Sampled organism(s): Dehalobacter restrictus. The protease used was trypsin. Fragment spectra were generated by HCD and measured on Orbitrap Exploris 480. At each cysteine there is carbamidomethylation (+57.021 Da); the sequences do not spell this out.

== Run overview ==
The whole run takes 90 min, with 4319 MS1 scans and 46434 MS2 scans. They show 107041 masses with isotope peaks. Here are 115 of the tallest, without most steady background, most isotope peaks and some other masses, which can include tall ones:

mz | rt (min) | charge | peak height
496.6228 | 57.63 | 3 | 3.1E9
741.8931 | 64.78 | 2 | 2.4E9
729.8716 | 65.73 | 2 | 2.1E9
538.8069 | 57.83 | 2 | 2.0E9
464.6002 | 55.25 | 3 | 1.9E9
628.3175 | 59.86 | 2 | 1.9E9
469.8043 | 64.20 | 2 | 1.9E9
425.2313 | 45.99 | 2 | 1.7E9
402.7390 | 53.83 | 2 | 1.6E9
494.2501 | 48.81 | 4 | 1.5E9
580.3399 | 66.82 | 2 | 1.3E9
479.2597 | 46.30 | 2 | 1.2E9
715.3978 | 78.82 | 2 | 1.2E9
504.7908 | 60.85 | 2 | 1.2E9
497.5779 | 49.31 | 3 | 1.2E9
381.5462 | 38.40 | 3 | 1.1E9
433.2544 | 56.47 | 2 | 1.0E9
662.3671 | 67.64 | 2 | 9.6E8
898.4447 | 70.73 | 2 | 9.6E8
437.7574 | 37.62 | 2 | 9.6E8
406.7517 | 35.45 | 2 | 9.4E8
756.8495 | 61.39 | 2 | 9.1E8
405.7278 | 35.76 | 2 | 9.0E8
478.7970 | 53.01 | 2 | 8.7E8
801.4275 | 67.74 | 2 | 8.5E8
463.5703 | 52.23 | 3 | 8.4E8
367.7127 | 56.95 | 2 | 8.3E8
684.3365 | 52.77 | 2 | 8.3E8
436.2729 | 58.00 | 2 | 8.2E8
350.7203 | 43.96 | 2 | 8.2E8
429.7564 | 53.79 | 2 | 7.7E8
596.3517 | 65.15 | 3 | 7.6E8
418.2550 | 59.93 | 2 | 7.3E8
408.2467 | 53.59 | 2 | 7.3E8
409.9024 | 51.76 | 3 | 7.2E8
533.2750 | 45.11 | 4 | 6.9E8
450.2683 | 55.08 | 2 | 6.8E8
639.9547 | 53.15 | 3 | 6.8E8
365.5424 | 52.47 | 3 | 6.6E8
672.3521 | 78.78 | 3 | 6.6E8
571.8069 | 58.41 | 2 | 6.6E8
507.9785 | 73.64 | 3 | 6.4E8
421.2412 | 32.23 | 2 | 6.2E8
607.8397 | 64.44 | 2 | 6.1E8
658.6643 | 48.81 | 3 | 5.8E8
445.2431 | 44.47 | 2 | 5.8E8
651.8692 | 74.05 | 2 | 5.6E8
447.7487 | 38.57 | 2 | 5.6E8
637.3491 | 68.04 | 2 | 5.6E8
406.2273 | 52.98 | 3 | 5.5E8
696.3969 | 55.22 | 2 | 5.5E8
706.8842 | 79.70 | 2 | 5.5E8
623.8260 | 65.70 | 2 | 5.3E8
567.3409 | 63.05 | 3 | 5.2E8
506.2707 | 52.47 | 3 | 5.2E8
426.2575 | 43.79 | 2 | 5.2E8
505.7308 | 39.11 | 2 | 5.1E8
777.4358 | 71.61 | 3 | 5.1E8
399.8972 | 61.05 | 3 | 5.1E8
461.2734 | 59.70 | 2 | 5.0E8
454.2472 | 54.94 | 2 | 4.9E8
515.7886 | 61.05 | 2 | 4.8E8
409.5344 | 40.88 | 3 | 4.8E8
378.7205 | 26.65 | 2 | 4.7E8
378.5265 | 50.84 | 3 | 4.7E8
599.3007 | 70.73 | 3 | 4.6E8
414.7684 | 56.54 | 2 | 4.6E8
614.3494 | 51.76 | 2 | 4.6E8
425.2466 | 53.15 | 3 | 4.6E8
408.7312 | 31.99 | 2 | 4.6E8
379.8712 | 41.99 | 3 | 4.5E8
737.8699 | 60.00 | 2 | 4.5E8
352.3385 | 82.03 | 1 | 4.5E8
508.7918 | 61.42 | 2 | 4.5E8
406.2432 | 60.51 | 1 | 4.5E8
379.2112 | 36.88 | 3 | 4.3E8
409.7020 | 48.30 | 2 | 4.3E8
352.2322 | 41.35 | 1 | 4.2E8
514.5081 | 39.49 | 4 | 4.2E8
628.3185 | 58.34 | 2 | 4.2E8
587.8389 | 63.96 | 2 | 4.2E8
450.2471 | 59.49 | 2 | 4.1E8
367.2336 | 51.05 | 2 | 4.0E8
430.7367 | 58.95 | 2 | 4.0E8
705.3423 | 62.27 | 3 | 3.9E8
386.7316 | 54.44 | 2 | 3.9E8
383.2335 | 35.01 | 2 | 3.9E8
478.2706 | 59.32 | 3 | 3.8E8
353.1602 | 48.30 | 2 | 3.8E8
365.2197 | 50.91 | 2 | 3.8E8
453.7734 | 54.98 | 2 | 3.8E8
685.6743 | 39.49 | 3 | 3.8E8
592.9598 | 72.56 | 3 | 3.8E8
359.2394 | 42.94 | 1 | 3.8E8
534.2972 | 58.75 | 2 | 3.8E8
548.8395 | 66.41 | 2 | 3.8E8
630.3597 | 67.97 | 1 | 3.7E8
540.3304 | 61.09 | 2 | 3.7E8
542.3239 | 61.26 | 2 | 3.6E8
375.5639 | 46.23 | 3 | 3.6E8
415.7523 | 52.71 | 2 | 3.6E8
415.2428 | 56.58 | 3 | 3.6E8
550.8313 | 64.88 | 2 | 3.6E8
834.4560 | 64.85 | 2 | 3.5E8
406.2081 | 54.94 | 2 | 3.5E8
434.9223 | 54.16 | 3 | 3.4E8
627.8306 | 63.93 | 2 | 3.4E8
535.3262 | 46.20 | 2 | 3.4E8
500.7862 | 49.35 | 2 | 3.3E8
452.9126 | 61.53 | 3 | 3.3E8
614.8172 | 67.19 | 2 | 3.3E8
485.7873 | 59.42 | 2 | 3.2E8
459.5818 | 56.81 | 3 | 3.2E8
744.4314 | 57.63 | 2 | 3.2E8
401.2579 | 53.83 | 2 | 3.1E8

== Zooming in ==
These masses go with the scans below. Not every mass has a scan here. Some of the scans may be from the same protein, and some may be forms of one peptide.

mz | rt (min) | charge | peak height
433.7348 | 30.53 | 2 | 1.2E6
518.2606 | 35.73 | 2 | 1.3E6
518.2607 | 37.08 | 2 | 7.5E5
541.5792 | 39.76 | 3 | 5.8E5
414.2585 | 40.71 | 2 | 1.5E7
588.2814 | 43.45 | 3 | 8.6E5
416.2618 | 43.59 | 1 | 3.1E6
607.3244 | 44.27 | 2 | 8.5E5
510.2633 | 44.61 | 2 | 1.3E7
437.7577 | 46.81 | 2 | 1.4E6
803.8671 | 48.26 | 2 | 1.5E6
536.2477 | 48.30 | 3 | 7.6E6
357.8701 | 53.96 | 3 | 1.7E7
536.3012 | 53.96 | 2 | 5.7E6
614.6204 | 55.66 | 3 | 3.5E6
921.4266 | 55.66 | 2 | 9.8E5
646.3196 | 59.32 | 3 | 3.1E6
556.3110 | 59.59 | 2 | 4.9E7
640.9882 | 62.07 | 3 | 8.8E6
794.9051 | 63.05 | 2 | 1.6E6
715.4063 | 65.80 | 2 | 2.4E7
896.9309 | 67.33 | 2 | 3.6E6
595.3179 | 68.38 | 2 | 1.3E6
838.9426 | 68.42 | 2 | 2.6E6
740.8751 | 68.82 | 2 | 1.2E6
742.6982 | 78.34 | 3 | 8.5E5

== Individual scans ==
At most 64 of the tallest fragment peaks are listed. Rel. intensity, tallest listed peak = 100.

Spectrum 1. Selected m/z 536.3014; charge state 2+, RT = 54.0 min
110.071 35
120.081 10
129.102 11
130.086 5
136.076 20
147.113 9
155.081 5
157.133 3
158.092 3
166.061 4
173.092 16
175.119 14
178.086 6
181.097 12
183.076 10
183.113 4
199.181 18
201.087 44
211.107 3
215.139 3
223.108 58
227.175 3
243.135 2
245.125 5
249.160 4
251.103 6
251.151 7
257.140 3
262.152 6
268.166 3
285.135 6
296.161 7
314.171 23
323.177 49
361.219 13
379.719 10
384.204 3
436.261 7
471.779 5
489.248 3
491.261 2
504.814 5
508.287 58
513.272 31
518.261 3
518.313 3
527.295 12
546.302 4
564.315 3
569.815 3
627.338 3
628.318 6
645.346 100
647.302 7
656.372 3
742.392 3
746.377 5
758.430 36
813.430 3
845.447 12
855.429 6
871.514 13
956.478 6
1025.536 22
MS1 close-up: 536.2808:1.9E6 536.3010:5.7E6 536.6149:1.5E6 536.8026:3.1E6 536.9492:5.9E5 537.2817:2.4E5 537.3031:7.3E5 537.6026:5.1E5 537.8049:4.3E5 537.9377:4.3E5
Fragment assignments: 110.071 (imm H); 120.081 (imm F); 158.092 (y1-17); 173.092 (a2); 175.119 (y1); 183.076 (b2-18); 199.181 (int. LI-28); 201.087 (b2); 227.175 (int. LI); 245.125 (y2-17); 251.151 (int. IH); 257.140 (int. HF-28); 262.152 (y2); 285.135 (int. HF); 296.161 (b3-18); 314.171 (b3); 323.177 (y5^2); 361.219 (y3); 379.719 (y6^2); 384.204 (int. HFV); 436.261 (y7^2); 471.779 (y8^2); 491.261 (y4-17); 508.287 (y4); 527.295 (prec-18^2); 546.302 (b5-18); 564.315 (b5); 627.338 (y5-18); 628.318 (y5-17); 645.346 (y5); 758.430 (y6); 871.514 (y7)
Peptide call: EALIHFVSR
How sure: 50%
Next best: EAIIHFVSR - 50%
Mass alone cannot separate the I and L versions.

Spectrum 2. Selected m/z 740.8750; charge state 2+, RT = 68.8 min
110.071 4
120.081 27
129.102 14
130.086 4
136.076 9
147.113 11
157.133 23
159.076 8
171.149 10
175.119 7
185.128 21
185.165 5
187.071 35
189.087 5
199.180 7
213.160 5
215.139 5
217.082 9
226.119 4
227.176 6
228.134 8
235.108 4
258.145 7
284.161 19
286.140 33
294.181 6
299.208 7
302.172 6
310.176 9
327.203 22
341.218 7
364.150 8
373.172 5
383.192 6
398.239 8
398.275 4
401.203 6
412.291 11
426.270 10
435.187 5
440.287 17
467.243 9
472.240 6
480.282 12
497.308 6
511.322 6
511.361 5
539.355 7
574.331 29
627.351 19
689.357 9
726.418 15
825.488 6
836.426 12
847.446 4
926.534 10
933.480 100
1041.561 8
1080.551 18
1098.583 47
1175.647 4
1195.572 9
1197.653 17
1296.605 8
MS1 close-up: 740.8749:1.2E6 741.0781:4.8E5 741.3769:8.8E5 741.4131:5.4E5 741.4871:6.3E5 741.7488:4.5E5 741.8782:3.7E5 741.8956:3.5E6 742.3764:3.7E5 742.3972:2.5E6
Fragment assignments: 120.081 (imm F); 157.133 (a2); 175.119 (y1); 185.128 (b2); 364.150 (int. TDF); 383.192 (b4-18); 401.203 (b4); 467.243 (y9^2); 574.331 (y6); 689.357 (y7); 836.426 (y8); 933.480 (y9); 1080.551 (y10); 1195.572 (y11)
Peptide call: ALTDFPFDGALASR
How sure: 99%
Next best: none
From: Uroporphyrinogen decarboxylase (URO-D) domain-containing protein (GQ588_10355, A0A857DLJ9)

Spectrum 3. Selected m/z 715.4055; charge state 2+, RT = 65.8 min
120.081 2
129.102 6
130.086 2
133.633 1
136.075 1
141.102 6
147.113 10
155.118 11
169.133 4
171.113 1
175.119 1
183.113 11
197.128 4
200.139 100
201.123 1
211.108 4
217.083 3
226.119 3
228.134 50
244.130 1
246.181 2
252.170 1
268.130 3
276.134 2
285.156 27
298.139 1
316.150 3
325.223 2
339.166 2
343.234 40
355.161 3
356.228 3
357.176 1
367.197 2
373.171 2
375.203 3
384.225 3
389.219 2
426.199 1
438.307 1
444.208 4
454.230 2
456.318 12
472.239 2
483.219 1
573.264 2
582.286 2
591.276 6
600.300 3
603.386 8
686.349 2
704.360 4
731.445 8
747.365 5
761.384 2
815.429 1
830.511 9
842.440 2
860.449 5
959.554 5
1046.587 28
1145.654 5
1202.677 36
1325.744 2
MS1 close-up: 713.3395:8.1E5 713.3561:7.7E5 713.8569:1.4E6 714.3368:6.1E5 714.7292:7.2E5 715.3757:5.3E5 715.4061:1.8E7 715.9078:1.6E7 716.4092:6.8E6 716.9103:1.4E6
Fragment assignments: 120.081 (imm F); 129.102 (y1-18); 130.086 (y1-17); 147.113 (y1); 169.133 (int. PV-28); 171.113 (int. IG); 197.128 (int. PV); 200.139 (a2); 211.108 (b2-17); 217.083 (int. SE); 226.119 (int. GVS-18); 228.134 (b2); 244.130 (int. GVS); 246.181 (y2); 268.130 (b3-17); 276.134 (int. QF); 285.156 (b3); 298.139 (int. VSE-18); 316.150 (int. VSE); 325.223 (y3-18); 339.166 (int. EVQ-18); 343.234 (y3); 356.228 (a4); 357.176 (int. EVQ); 367.197 (b4-17); 373.171 (int. GVSE); 375.203 (int. VQF); 384.225 (b4); 389.219 (int. QFL); 438.307 (y4-18); 444.208 (int. SEVQ); 454.230 (b5-17); 456.318 (y4); 582.286 (b6-18); 600.300 (b6); 603.386 (y5); 731.445 (y6); 830.511 (y7); 959.554 (y8); 1046.587 (y9); 1145.654 (y10); 1202.677 (y11)
Peptide call: NIGVSEVQFLPVK
How sure: 99%
Next best: none
From: Maleate cis-trans isomerase (GQ588_02475, A0A857DEB1)

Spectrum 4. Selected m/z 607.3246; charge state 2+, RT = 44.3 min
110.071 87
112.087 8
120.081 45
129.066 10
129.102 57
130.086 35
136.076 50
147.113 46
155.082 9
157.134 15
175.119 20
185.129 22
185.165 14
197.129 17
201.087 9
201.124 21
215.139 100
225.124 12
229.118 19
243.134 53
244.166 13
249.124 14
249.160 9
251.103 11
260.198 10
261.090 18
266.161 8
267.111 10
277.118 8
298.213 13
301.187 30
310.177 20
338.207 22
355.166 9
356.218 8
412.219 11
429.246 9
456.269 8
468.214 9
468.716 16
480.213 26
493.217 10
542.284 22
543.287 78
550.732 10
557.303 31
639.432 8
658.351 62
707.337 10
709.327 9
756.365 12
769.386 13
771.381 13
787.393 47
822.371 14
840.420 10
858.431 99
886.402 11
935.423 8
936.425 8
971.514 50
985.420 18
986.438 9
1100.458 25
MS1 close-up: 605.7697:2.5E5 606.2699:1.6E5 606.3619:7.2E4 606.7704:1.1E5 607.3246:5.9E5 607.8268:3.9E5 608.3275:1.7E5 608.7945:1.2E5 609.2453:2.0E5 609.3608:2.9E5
Fragment assignments: 129.066 (int. GA); 129.102 (y1-18); 130.086 (y1-17); 147.113 (y1); 155.082 (int. GP); 157.134 (int. IA-28); 185.129 (int. IA); 201.087 (int. AE); 215.139 (a2); 225.124 (b2-18); 243.134 (b2); 244.166 (y2); 298.213 (int. IIA); 301.187 (y3); 338.207 (b3-18); 356.218 (b3); 412.219 (y4-17); 429.246 (y4); 557.303 (y6); 658.351 (y7); 769.386 (y8-18); 787.393 (y8); 840.420 (y9-18); 858.431 (y9); 971.514 (y10)
Peptide call: EIIAETGAQGPK
How sure: 99%
Next best: none
From: GatB/YqeY domain-containing protein (GQ588_03295, A0A857DHP2)

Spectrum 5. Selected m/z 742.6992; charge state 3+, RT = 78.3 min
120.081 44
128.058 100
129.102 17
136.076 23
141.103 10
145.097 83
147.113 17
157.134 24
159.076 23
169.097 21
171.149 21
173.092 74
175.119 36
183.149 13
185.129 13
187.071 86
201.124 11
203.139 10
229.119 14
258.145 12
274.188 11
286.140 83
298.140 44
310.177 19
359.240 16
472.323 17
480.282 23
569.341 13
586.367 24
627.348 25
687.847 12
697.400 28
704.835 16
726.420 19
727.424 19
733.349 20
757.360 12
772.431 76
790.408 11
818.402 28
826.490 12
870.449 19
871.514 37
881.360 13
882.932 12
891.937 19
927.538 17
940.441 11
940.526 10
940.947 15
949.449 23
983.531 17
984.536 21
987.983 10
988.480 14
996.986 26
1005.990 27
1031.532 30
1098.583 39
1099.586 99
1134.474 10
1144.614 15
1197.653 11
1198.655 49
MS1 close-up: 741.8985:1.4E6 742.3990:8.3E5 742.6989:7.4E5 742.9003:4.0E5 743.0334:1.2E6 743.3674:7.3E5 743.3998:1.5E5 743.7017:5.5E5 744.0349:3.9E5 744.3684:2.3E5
Fragment assignments: -
Peptide call: not identified

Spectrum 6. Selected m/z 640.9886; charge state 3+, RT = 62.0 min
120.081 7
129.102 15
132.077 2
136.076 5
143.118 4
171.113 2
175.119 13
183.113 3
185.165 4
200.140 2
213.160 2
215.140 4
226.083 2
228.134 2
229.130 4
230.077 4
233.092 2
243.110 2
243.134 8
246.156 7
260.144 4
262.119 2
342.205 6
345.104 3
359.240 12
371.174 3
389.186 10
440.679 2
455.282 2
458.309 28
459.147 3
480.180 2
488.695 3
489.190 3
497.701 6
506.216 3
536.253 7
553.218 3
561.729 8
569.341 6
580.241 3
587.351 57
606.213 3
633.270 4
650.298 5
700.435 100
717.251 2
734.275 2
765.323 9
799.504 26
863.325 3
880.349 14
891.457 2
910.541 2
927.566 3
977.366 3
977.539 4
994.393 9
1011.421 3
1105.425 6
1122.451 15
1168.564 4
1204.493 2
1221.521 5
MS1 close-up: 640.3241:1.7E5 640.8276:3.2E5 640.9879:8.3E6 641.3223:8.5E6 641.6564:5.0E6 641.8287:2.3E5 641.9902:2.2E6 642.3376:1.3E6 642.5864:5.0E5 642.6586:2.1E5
Fragment assignments: 120.081 (imm F); 175.119 (y1); 185.165 (int. VI-28); 200.140 (int. QV-28); 213.160 (int. VI); 215.140 (int. IE-28); 228.134 (int. QV); 229.130 (y2-17); 230.077 (int. ND); 243.110 (int. NQ); 243.134 (int. IE); 246.156 (y2); 260.144 (b2); 262.119 (int. FN); 342.205 (y6-17^2); 345.104 (int. NDD); 359.240 (y3); 371.174 (b3-18); 389.186 (b3); 440.679 (b7^2); 455.282 (y8-18^2); 458.309 (y4); 459.147 (int. NDDN); 488.695 (b8-18^2); 489.190 (b8-17^2); 497.701 (b8^2); 536.253 (b4); 553.218 (b9-17^2); 561.729 (b9^2); 569.341 (y5-18); 587.351 (y5); 633.270 (b5-17); 650.298 (b5); 700.435 (y6); 765.323 (b6); 799.504 (y7); 863.325 (b7-17); 880.349 (b7); 910.541 (y8-17); 927.566 (y8); 977.366 (b8-17); 994.393 (b8); 1105.425 (b9-17); 1122.451 (b9); 1204.493 (b10-17); 1221.521 (b10)
Peptide call: KMEFNDDNQVIEVLAR
How sure: 99%
Next best: none
From: GatB/YqeY domain-containing protein (GQ588_03295, A0A857DHP2)

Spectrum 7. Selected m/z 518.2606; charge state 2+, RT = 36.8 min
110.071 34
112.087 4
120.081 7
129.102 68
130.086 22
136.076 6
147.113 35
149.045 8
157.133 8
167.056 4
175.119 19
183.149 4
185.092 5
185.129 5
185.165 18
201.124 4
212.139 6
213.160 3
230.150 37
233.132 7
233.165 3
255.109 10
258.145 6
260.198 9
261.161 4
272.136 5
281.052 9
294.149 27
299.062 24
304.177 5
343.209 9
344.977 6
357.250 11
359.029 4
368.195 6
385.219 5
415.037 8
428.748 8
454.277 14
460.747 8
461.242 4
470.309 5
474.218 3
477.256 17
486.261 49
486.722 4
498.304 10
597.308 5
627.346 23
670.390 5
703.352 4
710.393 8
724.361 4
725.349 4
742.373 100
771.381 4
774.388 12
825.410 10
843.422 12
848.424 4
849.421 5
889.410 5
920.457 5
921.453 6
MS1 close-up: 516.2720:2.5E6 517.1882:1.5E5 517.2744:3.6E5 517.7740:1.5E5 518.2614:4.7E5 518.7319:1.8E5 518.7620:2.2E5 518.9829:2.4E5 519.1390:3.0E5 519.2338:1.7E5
Fragment assignments: 112.087 (imm R-17); 129.102 (y1-18); 130.086 (y1-17); 147.113 (y1); 230.150 (y2-64); 255.109 (b2-17); 272.136 (b2); 294.149 (y2); 368.195 (b3-17); 385.219 (b3); 428.748 (y7-64^2); 460.747 (y7^2); 470.309 (a4); 474.218 (y4-64); 486.261 (prec-64^2); 498.304 (b4); 627.346 (b5); 724.361 (b6-18); 725.349 (b6-17); 742.373 (b6); 825.410 (b7-64); 889.410 (b7)
Peptide call: DRLIEDM(+15.99)K
How sure: 99%
Next best: none
From: GatB/YqeY domain-containing protein (GQ588_03295, A0A857DHP2)

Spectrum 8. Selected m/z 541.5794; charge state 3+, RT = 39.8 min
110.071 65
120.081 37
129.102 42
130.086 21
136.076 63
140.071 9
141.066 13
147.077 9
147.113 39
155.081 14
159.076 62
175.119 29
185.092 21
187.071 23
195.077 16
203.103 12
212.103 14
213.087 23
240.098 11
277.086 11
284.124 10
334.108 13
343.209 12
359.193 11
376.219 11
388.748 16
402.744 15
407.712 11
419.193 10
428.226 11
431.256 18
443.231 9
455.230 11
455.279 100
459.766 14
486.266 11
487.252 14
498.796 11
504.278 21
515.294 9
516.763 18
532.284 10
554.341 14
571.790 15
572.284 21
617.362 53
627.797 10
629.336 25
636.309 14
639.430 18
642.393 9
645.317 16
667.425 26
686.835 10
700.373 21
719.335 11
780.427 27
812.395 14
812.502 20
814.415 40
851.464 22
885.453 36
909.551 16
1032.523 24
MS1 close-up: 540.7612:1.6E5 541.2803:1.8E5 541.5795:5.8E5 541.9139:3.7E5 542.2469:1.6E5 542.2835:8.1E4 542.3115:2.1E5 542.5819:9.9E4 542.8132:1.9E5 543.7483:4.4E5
Fragment assignments: 120.081 (imm F); 129.102 (y1-18); 130.086 (y1-17); 147.113 (y1); 159.076 (a2); 187.071 (b2); 334.108 (b3); 359.193 (y3); 407.712 (y7^2); 443.231 (y8^2); 515.294 (y4); 516.763 (y9^2); 571.790 (y10-18^2); 572.284 (y10-17^2); 629.336 (y5); 636.309 (y11-18^2); 645.317 (y11^2); 700.373 (y6); 814.415 (y7); 885.453 (y8); 1032.523 (y9)
Peptide call: DAM(+15.99)EQFANANRPDK
How sure: 99%
Next best: none
From: GatB/YqeY domain-containing protein (GQ588_03295, A0A857DHP2)

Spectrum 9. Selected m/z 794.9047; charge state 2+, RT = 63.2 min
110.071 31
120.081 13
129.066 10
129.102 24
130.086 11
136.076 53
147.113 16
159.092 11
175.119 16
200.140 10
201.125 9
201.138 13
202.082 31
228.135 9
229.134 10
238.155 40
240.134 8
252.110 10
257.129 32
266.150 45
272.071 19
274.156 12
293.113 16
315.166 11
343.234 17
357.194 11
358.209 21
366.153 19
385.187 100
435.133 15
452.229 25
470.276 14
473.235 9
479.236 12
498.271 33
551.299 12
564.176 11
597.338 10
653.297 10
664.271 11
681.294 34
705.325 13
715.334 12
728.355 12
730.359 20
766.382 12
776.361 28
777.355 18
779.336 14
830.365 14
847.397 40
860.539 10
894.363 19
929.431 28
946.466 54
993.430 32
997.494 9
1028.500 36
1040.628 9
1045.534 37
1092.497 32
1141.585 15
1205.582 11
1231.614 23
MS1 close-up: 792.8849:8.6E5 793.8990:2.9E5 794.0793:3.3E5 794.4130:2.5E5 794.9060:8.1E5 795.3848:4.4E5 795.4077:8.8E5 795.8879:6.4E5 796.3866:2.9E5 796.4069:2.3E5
Fragment assignments: -
Peptide call: not identified

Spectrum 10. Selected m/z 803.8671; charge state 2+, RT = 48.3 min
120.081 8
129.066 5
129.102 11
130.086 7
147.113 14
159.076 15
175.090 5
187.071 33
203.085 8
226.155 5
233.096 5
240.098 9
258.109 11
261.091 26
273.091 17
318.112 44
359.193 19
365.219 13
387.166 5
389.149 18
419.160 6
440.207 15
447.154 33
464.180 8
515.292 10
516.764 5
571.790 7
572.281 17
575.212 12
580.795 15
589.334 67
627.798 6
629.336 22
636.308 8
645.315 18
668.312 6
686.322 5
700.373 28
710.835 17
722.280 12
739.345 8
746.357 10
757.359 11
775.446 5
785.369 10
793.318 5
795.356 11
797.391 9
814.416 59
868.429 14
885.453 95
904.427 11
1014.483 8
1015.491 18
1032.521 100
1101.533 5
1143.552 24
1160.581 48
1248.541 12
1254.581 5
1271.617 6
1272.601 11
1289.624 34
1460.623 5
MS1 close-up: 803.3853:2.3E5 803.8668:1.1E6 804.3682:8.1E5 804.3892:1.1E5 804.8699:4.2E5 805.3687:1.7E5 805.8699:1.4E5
Relative to scan 8, this peptide measures about 16.00 Da lighter. Recurring here: that scan's y4, y5, y6, y7, y8, y9, y9^2 and y11^2. Moved by the same mass: scan 8's b3 to 318.112.
Fragment assignments: 120.081 (imm F); 129.102 (y1-18); 130.086 (y1-17); 147.113 (y1); 159.076 (a2); 175.090 (int. AM-28); 187.071 (b2); 203.085 (int. AM); 233.096 (int. ME-28); 240.098 (int. EQ-18); 258.109 (int. EQ); 261.091 (int. ME); 318.112 (b3); 359.193 (y3); 389.149 (int. MEQ); 419.160 (a4); 447.154 (b4); 515.292 (y4); 516.764 (y9^2); 571.790 (y10-18^2); 572.281 (y10-17^2); 575.212 (b5); 580.795 (y10^2); 629.336 (y5); 636.308 (y11-18^2); 645.315 (y11^2); 700.373 (y6); 710.835 (y12^2); 722.280 (b6); 746.357 (y13^2); 793.318 (b7); 795.356 (prec-17^2); 797.391 (y7-17); 814.416 (y7); 868.429 (y8-17); 885.453 (y8); 1015.491 (y9-17); 1032.521 (y9); 1143.552 (y10-17); 1160.581 (y10); 1248.541 (b11); 1271.617 (y11-18); 1272.601 (y11-17); 1289.624 (y11); 1460.623 (b13)
Peptide call: DAMEQFANANRPDK
How sure: 99%
Next best: none
From: GatB/YqeY domain-containing protein (GQ588_03295, A0A857DHP2)

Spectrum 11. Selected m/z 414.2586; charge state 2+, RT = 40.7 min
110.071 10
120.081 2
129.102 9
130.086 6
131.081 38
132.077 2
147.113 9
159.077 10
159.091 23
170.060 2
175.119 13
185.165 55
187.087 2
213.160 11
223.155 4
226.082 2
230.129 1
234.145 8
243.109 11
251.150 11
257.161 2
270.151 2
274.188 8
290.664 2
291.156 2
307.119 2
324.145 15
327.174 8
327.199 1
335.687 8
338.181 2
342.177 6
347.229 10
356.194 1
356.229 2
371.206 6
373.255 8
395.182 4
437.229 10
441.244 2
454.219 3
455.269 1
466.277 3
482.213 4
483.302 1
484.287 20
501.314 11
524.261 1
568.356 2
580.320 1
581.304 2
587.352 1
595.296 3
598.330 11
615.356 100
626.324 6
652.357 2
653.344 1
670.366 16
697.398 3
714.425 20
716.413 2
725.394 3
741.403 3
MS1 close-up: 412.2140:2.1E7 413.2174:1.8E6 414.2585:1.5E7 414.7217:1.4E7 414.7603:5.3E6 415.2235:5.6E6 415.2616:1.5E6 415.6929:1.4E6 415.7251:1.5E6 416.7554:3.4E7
Fragment assignments: 175.119 (y1); 185.165 (a2); 213.160 (b2); 243.109 (int. NQ); 257.161 (y2-17); 274.188 (y2); 327.199 (b3); 342.177 (int. VNQ); 356.229 (y3-17); 373.255 (y3); 441.244 (int. VNQV); 483.302 (y4-18); 484.287 (y4-17); 501.314 (y4); 598.330 (y5-17); 615.356 (y5); 697.398 (y6-17); 714.425 (y6)
Peptide call: LVNQVVR
How sure: 99%
Next best: none
From: GatB/YqeY domain-containing protein (GQ588_03295, A0A857DHP2)
Likely also present: SAWHLSK (2+, m/z 414.72): 147.113 (y1); 159.077 (b2); 234.145 (y2); 347.229 (y3); 482.213 (b4); 595.296 (b5); 670.366 (y5); 741.403 (y6)

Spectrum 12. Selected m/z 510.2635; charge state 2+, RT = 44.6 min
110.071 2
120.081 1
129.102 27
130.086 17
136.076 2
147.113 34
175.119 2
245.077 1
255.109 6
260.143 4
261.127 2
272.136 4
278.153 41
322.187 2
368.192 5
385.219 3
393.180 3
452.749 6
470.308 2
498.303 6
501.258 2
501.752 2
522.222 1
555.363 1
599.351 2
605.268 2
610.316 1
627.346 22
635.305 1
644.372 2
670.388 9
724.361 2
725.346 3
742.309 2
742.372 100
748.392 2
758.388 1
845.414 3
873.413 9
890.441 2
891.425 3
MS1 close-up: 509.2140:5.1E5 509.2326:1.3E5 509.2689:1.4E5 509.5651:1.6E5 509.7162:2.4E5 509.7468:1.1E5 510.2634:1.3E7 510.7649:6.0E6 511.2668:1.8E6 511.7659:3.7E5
Compared with scan 7, the neutral mass is about 15.99 Da lighter. Shared peaks include scan 7's b2, b3, b4, b5, b6 and y1. Moved by the same mass, divided by the ion's charge: that scan's b7 to 873.413, y2 to 278.153, y7^2 to 452.749.
Fragment assignments: 129.102 (y1-18); 130.086 (y1-17); 147.113 (y1); 245.077 (int. ED); 255.109 (b2-17); 260.143 (y2-18); 261.127 (y2-17); 272.136 (b2); 278.153 (y2); 368.192 (b3-17); 385.219 (b3); 393.180 (y3); 452.749 (y7^2); 470.308 (a4); 498.303 (b4); 501.258 (prec-18^2); 501.752 (prec-17^2); 522.222 (y4); 599.351 (a5); 610.316 (b5-17); 627.346 (b5); 635.305 (y5); 724.361 (b6-18); 725.346 (b6-17); 742.372 (b6); 748.392 (y6); 845.414 (a7); 873.413 (b7)
Peptide call: DRLIEDMK
How sure: 99%
Next best: none
From: GatB/YqeY domain-containing protein (GQ588_03295, A0A857DHP2)

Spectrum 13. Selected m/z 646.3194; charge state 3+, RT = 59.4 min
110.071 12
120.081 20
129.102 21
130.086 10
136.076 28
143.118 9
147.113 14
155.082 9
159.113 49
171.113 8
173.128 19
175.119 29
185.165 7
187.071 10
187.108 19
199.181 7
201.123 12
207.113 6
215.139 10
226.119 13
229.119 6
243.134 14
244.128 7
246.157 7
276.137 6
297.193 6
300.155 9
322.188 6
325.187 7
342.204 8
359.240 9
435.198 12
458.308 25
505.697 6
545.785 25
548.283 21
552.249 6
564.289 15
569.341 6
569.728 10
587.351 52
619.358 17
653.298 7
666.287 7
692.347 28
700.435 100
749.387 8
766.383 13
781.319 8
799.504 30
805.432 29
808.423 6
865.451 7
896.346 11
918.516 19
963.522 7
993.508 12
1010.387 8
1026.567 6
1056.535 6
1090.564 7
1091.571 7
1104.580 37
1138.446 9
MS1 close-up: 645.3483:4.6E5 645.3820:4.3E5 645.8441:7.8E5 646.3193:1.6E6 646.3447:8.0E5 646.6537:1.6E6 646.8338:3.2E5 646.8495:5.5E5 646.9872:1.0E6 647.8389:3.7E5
Relative to scan 6, this peptide measures about 15.99 Da heavier. Shared peaks include that scan's y1, y2, y3, y4, y5, y6 and y7. Shifted by that mass: scan 6's b2 to 276.137, b4 to 552.249, b5 to 666.287, b6 to 781.319, b7 to 896.346.
Fragment assignments: 120.081 (imm F); 175.119 (y1); 246.157 (y2); 276.137 (b2); 342.204 (y6-17^2); 359.240 (y3); 458.308 (y4); 505.697 (b8^2); 552.249 (b4); 569.341 (y5-18); 569.728 (b9^2); 587.351 (y5); 666.287 (b5); 700.435 (y6); 781.319 (b6); 799.504 (y7); 896.346 (b7); 1010.387 (b8); 1138.446 (b9)
Peptide call: KM(+15.99)EFNDDNQVIEVLAR
How sure: 99%
Next best: none
From: GatB/YqeY domain-containing protein (GQ588_03295, A0A857DHP2)

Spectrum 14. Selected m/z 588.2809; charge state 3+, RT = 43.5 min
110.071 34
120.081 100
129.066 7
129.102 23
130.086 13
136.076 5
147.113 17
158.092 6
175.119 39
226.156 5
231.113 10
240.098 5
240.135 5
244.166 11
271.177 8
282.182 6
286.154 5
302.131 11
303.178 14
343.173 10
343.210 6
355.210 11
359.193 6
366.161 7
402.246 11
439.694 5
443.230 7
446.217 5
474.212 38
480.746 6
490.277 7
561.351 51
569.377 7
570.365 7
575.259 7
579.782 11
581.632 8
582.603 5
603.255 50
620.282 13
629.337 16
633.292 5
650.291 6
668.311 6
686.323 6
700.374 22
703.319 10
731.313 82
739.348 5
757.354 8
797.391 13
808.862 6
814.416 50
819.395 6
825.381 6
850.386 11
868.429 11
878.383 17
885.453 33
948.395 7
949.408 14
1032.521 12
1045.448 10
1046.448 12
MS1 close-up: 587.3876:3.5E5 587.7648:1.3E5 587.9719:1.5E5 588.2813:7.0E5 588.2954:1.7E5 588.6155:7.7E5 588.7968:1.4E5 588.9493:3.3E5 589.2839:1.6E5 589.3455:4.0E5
Compared with scan 10, this peptide measures about 156.10 Da heavier. The peaks in common include scan 10's y1, y3, y5, y6, y7, y8 and y9. Shifted by that mass: scan 10's b2 to 343.173 (b3 here), b3 to 474.212 (b4 here), b4 to 603.255 (b5 here), b5 to 731.313 (b6 here), b6 to 878.383 (b7 here).
Fragment assignments: 120.081 (imm F); 129.102 (y1-18); 130.086 (y1-17); 147.113 (y1); 302.131 (b5^2); 343.173 (b3); 359.193 (y3); 366.161 (b6^2); 439.694 (b7^2); 443.230 (y8^2); 446.217 (a4); 474.212 (b4); 575.259 (a5); 582.603 (prec-17^3); 603.255 (b5); 629.337 (y5); 700.374 (y6); 703.319 (a6); 731.313 (b6); 797.391 (y7-17); 808.862 (b14^2); 814.416 (y7); 850.386 (a7); 868.429 (y8-17); 878.383 (b7); 885.453 (y8); 1032.521 (y9); 1045.448 (b9-18); 1046.448 (b9-18 isotope)
Peptide call: RDAMEQFANANRPDK
How sure: 99%
Next best: none
From: GatB/YqeY domain-containing protein (GQ588_03295, A0A857DHP2)

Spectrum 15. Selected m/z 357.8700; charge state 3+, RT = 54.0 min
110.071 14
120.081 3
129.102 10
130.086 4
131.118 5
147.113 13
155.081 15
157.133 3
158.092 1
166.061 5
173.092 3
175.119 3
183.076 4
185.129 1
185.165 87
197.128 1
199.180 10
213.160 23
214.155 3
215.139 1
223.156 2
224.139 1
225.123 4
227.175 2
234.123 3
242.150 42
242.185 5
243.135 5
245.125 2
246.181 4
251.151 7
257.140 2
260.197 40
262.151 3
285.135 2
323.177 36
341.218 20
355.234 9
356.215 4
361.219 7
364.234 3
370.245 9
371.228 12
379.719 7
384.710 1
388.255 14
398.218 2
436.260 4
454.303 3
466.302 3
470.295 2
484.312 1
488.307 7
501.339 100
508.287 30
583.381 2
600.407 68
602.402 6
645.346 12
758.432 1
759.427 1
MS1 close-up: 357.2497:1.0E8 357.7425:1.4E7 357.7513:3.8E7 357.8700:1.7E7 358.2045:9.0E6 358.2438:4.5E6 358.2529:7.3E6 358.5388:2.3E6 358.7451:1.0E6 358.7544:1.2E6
Fragment assignments: 110.071 (imm H); 120.081 (imm F); 158.092 (y1-17); 173.092 (a2); 175.119 (y1); 183.076 (b2-18); 245.125 (y2-17); 262.151 (y2); 323.177 (y5^2); 361.219 (y3); 379.719 (y6^2); 436.260 (y7^2); 508.287 (y4); 645.346 (y5); 758.432 (y6)
Peptide call: EALIHFVSR
How sure: 50%
Next best: EAIIHFVSR - 50%
Mass alone cannot separate the I and L versions.

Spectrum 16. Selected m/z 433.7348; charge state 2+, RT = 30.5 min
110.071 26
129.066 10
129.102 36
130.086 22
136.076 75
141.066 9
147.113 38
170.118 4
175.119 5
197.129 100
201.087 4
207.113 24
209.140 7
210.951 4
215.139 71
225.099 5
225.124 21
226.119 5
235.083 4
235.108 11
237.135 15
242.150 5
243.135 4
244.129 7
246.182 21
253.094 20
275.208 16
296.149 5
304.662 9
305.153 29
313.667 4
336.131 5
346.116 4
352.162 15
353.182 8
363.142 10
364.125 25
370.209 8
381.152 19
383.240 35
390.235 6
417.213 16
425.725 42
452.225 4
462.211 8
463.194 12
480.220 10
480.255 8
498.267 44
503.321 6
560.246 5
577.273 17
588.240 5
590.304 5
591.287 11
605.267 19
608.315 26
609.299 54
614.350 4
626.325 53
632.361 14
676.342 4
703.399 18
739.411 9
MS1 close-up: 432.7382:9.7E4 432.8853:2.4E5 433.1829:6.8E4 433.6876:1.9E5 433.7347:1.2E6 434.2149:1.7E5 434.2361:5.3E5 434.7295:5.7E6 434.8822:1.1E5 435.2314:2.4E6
Fragment assignments: 129.102 (y1-18); 130.086 (y1-17); 136.076 (imm Y); 147.113 (y1); 207.113 (a2); 235.108 (b2); 275.208 (y2); 390.235 (y3); 503.321 (y4); 614.350 (y5-18); 632.361 (y5); 703.399 (y6)
Peptide call: YAEIDKK
How sure: 95%
Next best: none
From: GatB/YqeY domain-containing protein (GQ588_03295, A0A857DHP2)

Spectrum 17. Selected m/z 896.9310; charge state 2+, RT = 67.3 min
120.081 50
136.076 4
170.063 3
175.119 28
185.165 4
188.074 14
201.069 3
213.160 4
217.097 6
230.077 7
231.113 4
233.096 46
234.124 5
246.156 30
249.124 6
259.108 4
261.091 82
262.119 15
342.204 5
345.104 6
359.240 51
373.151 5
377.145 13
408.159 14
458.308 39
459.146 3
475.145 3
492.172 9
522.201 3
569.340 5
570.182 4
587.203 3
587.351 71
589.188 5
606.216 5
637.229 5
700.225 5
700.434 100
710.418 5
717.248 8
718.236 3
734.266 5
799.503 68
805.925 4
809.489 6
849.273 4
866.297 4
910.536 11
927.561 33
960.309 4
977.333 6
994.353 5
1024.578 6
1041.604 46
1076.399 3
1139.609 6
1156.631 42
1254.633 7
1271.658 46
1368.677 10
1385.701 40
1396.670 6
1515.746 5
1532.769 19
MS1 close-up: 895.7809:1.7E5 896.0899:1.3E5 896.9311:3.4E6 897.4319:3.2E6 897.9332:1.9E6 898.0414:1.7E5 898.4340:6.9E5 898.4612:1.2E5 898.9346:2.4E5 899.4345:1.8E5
Compared with scan 6, the neutral mass is about 128.10 Da lighter. The peaks in common include scan 6's y1, y2, y3, y4, y5, y6, y7 and y8. Moved by the same mass: that scan's b3 to 261.091 (b2 here), b4 to 408.159 (b3 here), b5 to 522.201 (b4 here), b6 to 637.229 (b5 here), b8 to 866.297 (b7 here).
Fragment assignments: 120.081 (imm F); 175.119 (y1); 185.165 (int. VI-28); 213.160 (int. VI); 230.077 (int. ND); 233.096 (a2); 234.124 (int. FN-28); 246.156 (y2); 261.091 (b2); 262.119 (int. FN); 342.204 (int. VIE); 345.104 (int. NDD); 359.240 (y3); 377.145 (int. FND); 408.159 (b3); 458.308 (y4); 459.146 (int. NDDN); 492.172 (int. FNDD); 522.201 (b4); 569.340 (y5-18); 587.351 (y5); 637.229 (b5); 700.434 (y6); 799.503 (y7); 849.273 (b7-17); 866.297 (b7); 910.536 (y8-17); 927.561 (y8); 977.333 (b8-17); 994.353 (b8); 1024.578 (y9-17); 1041.604 (y9); 1076.399 (b9-17); 1139.609 (y10-17); 1156.631 (y10); 1254.633 (y11-17); 1271.658 (y11); 1368.677 (y12-17); 1385.701 (y12); 1515.746 (y13-17); 1532.769 (y13)
Peptide call: MEFNDDNQVIEVLAR
How sure: 99%
Next best: none
From: GatB/YqeY domain-containing protein (GQ588_03295, A0A857DHP2)

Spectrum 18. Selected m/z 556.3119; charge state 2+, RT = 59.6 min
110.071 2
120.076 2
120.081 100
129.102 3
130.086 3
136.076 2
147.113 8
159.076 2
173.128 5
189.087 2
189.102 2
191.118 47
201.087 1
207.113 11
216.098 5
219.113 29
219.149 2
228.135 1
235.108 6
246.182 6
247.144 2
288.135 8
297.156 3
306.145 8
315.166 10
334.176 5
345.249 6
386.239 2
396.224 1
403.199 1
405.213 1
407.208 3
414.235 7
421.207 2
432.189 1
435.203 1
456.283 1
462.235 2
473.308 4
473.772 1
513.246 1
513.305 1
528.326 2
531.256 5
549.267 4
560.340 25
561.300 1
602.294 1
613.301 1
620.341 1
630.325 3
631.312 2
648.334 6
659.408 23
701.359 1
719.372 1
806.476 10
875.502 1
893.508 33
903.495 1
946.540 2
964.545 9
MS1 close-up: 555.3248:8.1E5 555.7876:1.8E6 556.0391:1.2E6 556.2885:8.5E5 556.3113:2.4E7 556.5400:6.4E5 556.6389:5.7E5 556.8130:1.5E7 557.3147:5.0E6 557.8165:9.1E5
Fragment assignments: 120.081 (imm F); 129.102 (y1-18); 130.086 (y1-17); 147.113 (y1); 159.076 (int. AS); 191.118 (a2); 207.113 (int. SF-28); 216.098 (int. SQ); 219.113 (b2); 219.149 (int. FV-28); 228.135 (int. QV); 235.108 (int. SF); 246.182 (y2); 247.144 (int. FV); 288.135 (b3-18); 297.156 (int. VSQ-18); 306.145 (b3); 315.166 (int. VSQ); 334.176 (int. SFV); 345.249 (y3); 405.213 (int. ASFV); 414.235 (int. VSQV); 421.207 (int. SFVS); 435.203 (b4-18); 456.283 (y4-17); 462.235 (int. FVSQ); 473.308 (y4); 473.772 (y9-18^2); 560.340 (y5); 659.408 (y6); 806.476 (y7); 875.502 (y8-18); 893.508 (y8); 946.540 (y9-18); 964.545 (y9)
Peptide call: FASFVSQVVK
How sure: 99%
Next best: none
From: Maleate cis-trans isomerase (GQ588_02475, A0A857DEB1)

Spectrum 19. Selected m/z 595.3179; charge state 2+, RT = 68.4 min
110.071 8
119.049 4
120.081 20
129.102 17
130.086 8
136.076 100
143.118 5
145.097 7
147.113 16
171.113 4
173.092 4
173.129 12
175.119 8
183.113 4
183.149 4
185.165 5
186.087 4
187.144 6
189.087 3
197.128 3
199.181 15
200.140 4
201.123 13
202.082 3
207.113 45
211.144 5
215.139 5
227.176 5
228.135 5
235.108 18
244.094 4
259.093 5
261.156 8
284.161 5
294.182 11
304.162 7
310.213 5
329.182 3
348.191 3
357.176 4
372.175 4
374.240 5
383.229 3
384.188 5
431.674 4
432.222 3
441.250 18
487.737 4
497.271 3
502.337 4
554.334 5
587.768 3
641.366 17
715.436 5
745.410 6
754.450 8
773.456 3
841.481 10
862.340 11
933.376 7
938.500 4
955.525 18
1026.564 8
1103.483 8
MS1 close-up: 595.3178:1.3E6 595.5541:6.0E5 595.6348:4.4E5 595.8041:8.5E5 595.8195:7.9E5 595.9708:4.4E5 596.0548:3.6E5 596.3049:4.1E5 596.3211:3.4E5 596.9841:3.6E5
Fragment assignments: 120.081 (imm F); 129.102 (y1-18); 130.086 (y1-17); 136.076 (imm Y); 147.113 (y1); 173.129 (int. SL-28); 183.113 (int. SL-18); 186.087 (int. AN); 201.123 (int. SL); 202.082 (int. NS); 207.113 (a2); 235.108 (b2); 294.182 (y2); 348.191 (int. SIF); 441.250 (y3); 554.334 (y4); 641.366 (y5); 754.450 (y6); 841.481 (y7); 938.500 (y8-17); 955.525 (y8); 1026.564 (y9)
Peptide call: YANSLSIFFK
How sure: 99%
Next best: none
From: Uroporphyrinogen decarboxylase (URO-D) domain-containing protein (GQ588_10355, A0A857DLJ9)

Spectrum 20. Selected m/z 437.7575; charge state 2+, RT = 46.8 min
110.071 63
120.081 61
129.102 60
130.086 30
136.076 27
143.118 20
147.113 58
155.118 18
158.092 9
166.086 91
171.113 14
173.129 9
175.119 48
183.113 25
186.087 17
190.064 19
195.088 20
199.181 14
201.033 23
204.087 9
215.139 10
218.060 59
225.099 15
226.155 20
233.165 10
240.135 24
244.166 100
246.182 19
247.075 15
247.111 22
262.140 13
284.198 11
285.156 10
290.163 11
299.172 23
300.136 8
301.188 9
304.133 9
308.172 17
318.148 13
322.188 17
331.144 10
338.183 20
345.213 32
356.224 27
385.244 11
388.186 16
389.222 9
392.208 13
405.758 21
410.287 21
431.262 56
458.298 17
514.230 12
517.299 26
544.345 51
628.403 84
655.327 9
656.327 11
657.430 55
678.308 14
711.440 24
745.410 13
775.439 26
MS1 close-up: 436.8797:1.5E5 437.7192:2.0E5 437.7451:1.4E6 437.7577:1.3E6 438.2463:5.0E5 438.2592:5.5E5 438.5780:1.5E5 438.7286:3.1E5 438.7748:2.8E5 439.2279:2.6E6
Fragment assignments: 129.102 (y1-18); 130.086 (y1-17); 147.113 (y1); 183.113 (b2-64); 226.155 (y2-18); 240.135 (b3-64); 244.166 (y2); 247.111 (b2); 284.198 (int. GII); 304.133 (b3); 318.148 (int. M(+15.99)GI); 345.213 (y3); 385.244 (int. GIIT); 405.758 (prec-64^2); 458.298 (y4); 628.403 (y6); 711.440 (y7-64); 775.439 (y7)
Peptide call: VM(+15.99)GIITPK
How sure: 99%
Next best: none
From: GatB/YqeY domain-containing protein (GQ588_03295, A0A857DHP2)
Likely also present: GCLIGQVK (2+, m/z 437.74): 218.060 (b2); 246.182 (y2); 331.144 (b3); 431.262 (y4); 544.345 (y5); 657.430 (y6)

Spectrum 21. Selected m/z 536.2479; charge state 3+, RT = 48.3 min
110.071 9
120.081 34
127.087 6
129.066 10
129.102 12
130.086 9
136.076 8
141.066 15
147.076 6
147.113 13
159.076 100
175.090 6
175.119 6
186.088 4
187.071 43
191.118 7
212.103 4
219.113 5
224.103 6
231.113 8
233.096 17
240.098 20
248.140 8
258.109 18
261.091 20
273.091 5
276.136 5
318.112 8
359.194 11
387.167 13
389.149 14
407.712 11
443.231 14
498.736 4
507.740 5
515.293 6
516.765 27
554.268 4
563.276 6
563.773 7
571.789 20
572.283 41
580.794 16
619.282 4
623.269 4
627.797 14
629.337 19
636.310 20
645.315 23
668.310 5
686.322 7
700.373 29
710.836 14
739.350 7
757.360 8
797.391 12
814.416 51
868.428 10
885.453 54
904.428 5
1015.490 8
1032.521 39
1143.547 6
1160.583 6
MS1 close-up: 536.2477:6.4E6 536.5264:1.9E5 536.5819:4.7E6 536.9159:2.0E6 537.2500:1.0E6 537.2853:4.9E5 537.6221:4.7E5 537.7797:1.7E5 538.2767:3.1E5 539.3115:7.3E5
The same neutral mass as scan 10, in a different charge state and at about the same time. The peaks in common include that scan's y7, y8, y9, y9^2, y10, y10^2, y11^2 and y12^2.
Fragment assignments: 120.081 (imm F); 129.102 (y1-18); 130.086 (y1-17); 147.113 (y1); 159.076 (a2); 186.088 (int. AN); 187.071 (b2); 191.118 (int. FA-28); 219.113 (int. FA); 233.096 (int. ME-28); 240.098 (int. EQ-18); 248.140 (int. QF-28); 258.109 (int. EQ); 261.091 (int. ME); 276.136 (int. QF); 318.112 (b3); 359.194 (y3); 389.149 (int. MEQ); 407.712 (y7^2); 443.231 (y8^2); 515.293 (y4); 516.765 (y9^2); 571.789 (y10-18^2); 572.283 (y10-17^2); 580.794 (y10^2); 629.337 (y5); 636.310 (y11-18^2); 645.315 (y11^2); 700.373 (y6); 710.836 (y12^2); 797.391 (y7-17); 814.416 (y7); 868.428 (y8-17); 885.453 (y8); 1015.490 (y9-17); 1032.521 (y9); 1143.547 (y10-17); 1160.583 (y10)
Peptide call: DAMEQFANANRPDK
How sure: 99%
Next best: none
From: GatB/YqeY domain-containing protein (GQ588_03295, A0A857DHP2)

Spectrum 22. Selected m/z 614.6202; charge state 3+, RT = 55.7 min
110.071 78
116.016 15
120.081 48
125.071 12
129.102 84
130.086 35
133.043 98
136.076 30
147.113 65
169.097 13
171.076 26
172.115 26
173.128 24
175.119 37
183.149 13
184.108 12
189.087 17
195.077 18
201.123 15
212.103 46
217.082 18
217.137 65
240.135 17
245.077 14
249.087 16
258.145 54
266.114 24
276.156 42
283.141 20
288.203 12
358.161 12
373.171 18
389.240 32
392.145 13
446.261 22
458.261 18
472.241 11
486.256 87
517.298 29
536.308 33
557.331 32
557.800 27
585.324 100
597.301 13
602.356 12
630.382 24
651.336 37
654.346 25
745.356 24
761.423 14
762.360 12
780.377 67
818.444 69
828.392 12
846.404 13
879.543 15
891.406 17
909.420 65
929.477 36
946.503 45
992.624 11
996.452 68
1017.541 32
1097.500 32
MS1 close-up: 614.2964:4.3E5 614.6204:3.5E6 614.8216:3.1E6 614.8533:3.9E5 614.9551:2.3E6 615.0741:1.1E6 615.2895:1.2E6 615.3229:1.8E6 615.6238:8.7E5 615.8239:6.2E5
Fragment assignments: 120.081 (imm F); 129.102 (y1-18); 130.086 (y1-17); 133.043 (imm C(cam)); 147.113 (y1); 171.076 (int. TS-18); 189.087 (int. TS); 217.082 (int. SE); 240.135 (b2-18); 245.077 (int. ED); 258.145 (b2); 276.156 (y2); 358.161 (int. EDI); 373.171 (b3); 389.240 (y3); 392.145 (int. EDF); 458.261 (a4); 486.256 (b4); 536.308 (y4); 557.331 (a5); 585.324 (b5); 651.336 (y5); 745.356 (b6); 762.360 (y6-18); 780.377 (y6); 828.392 (b7-18); 846.404 (b7); 891.406 (y7-18); 909.420 (y7); 996.452 (y8); 1097.500 (y9)
Peptide call: KEDIVCTSEEDFLEK
How sure: 99%
Next best: none
From: Maleate cis-trans isomerase (GQ588_02475, A0A857DEB1)

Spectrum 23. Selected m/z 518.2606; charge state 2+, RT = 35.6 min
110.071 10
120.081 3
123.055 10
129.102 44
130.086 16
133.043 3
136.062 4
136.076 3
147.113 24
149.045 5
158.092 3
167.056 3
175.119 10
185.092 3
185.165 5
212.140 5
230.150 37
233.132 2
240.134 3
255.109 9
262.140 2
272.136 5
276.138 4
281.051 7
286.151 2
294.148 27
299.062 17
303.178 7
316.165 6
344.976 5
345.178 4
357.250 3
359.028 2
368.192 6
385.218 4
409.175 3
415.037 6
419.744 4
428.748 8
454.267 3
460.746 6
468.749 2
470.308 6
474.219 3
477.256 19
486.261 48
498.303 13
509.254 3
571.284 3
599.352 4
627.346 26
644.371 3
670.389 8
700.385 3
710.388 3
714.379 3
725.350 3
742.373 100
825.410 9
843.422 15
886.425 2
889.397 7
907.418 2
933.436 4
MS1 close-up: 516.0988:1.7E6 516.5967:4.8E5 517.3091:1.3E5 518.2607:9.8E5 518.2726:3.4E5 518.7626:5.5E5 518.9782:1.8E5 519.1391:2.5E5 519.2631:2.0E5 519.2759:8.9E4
Same precursor as scan 7. Recurring here: scan 7's b2, b3, b4, b5, b6, y1, y2 and y7^2.
Fragment assignments: 129.102 (y1-18); 130.086 (y1-17); 147.113 (y1); 230.150 (y2-64); 255.109 (b2-17); 272.136 (b2); 276.138 (y2-18); 294.148 (y2); 345.178 (y3-64); 368.192 (b3-17); 385.218 (b3); 409.175 (y3); 428.748 (y7-64^2); 460.746 (y7^2); 470.308 (a4); 474.219 (y4-64); 486.261 (prec-64^2); 498.303 (b4); 509.254 (prec-18^2); 599.352 (a5); 627.346 (b5); 700.385 (y6-64); 714.379 (a6); 725.350 (b6-17); 742.373 (b6); 825.410 (b7-64)
Peptide call: DRLIEDM(+15.99)K
How sure: 99%
Next best: none
From: GatB/YqeY domain-containing protein (GQ588_03295, A0A857DHP2)

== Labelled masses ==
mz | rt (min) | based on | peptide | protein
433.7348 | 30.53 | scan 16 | YAEIDKK | GatB/YqeY domain-containing protein (A0A857DHP2)
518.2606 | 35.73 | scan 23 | DRLIEDM(+15.99)K | GatB/YqeY domain-containing protein (A0A857DHP2)
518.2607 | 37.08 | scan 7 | DRLIEDM(+15.99)K | GatB/YqeY domain-containing protein (A0A857DHP2)
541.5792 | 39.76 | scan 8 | DAM(+15.99)EQFANANRPDK | GatB/YqeY domain-containing protein (A0A857DHP2)
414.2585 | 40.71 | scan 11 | LVNQVVR | GatB/YqeY domain-containing protein (A0A857DHP2)
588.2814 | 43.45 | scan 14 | RDAMEQFANANRPDK | GatB/YqeY domain-containing protein (A0A857DHP2)
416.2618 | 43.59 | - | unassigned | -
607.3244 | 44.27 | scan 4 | EIIAETGAQGPK | GatB/YqeY domain-containing protein (A0A857DHP2)
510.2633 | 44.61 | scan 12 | DRLIEDMK | GatB/YqeY domain-containing protein (A0A857DHP2)
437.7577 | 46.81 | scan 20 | VM(+15.99)GIITPK | GatB/YqeY domain-containing protein (A0A857DHP2)
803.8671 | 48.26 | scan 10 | DAMEQFANANRPDK | GatB/YqeY domain-containing protein (A0A857DHP2)
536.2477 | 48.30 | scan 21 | DAMEQFANANRPDK | GatB/YqeY domain-containing protein (A0A857DHP2)
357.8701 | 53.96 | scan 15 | EALIHFVSR (I or L uncertain) | -
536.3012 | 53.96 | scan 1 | EALIHFVSR (I or L uncertain) | -
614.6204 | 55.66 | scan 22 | KEDIVCTSEEDFLEK | Maleate cis-trans isomerase (A0A857DEB1)
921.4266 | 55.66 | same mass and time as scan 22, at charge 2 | KEDIVCTSEEDFLEK | Maleate cis-trans isomerase (A0A857DEB1)
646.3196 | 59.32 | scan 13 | KM(+15.99)EFNDDNQVIEVLAR | GatB/YqeY domain-containing protein (A0A857DHP2)
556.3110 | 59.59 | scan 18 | FASFVSQVVK | Maleate cis-trans isomerase (A0A857DEB1)
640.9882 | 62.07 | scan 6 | KMEFNDDNQVIEVLAR | GatB/YqeY domain-containing protein (A0A857DHP2)
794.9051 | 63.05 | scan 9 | unassigned | -
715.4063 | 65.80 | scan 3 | NIGVSEVQFLPVK | Maleate cis-trans isomerase (A0A857DEB1)
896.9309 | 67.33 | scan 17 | MEFNDDNQVIEVLAR | GatB/YqeY domain-containing protein (A0A857DHP2)
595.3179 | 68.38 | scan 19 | YANSLSIFFK | Uroporphyrinogen decarboxylase (URO-D) domain-containing protein (A0A857DLJ9)
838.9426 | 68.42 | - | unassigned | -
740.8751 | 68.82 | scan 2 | ALTDFPFDGALASR | Uroporphyrinogen decarboxylase (URO-D) domain-containing protein (A0A857DLJ9)
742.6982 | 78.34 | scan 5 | unassigned | -

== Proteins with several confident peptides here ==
- Scans 2 and 19: 2 peptides of Uroporphyrinogen decarboxylase (URO-D) domain-containing protein (GQ588_10355, A0A857DLJ9). These scans cover residues 63-76 and 149-158 of its 389 residues.
- Scans 3, 18 and 22: 3 peptides of Maleate cis-trans isomerase (GQ588_02475, A0A857DEB1). These scans cover residues 15-29, 85-97 and 165-174 of its 193 residues.
- Scans 4, 6, 7, 8, 10, 11, 12, 13, 14, 16, 17, 20, 21 and 23: 9 peptides of GatB/YqeY domain-containing protein (GQ588_03295, A0A857DHP2). These scans cover residues 5-12, 37-58, 64-78, 108-119, 124-131 and 140-146 of its 151 residues.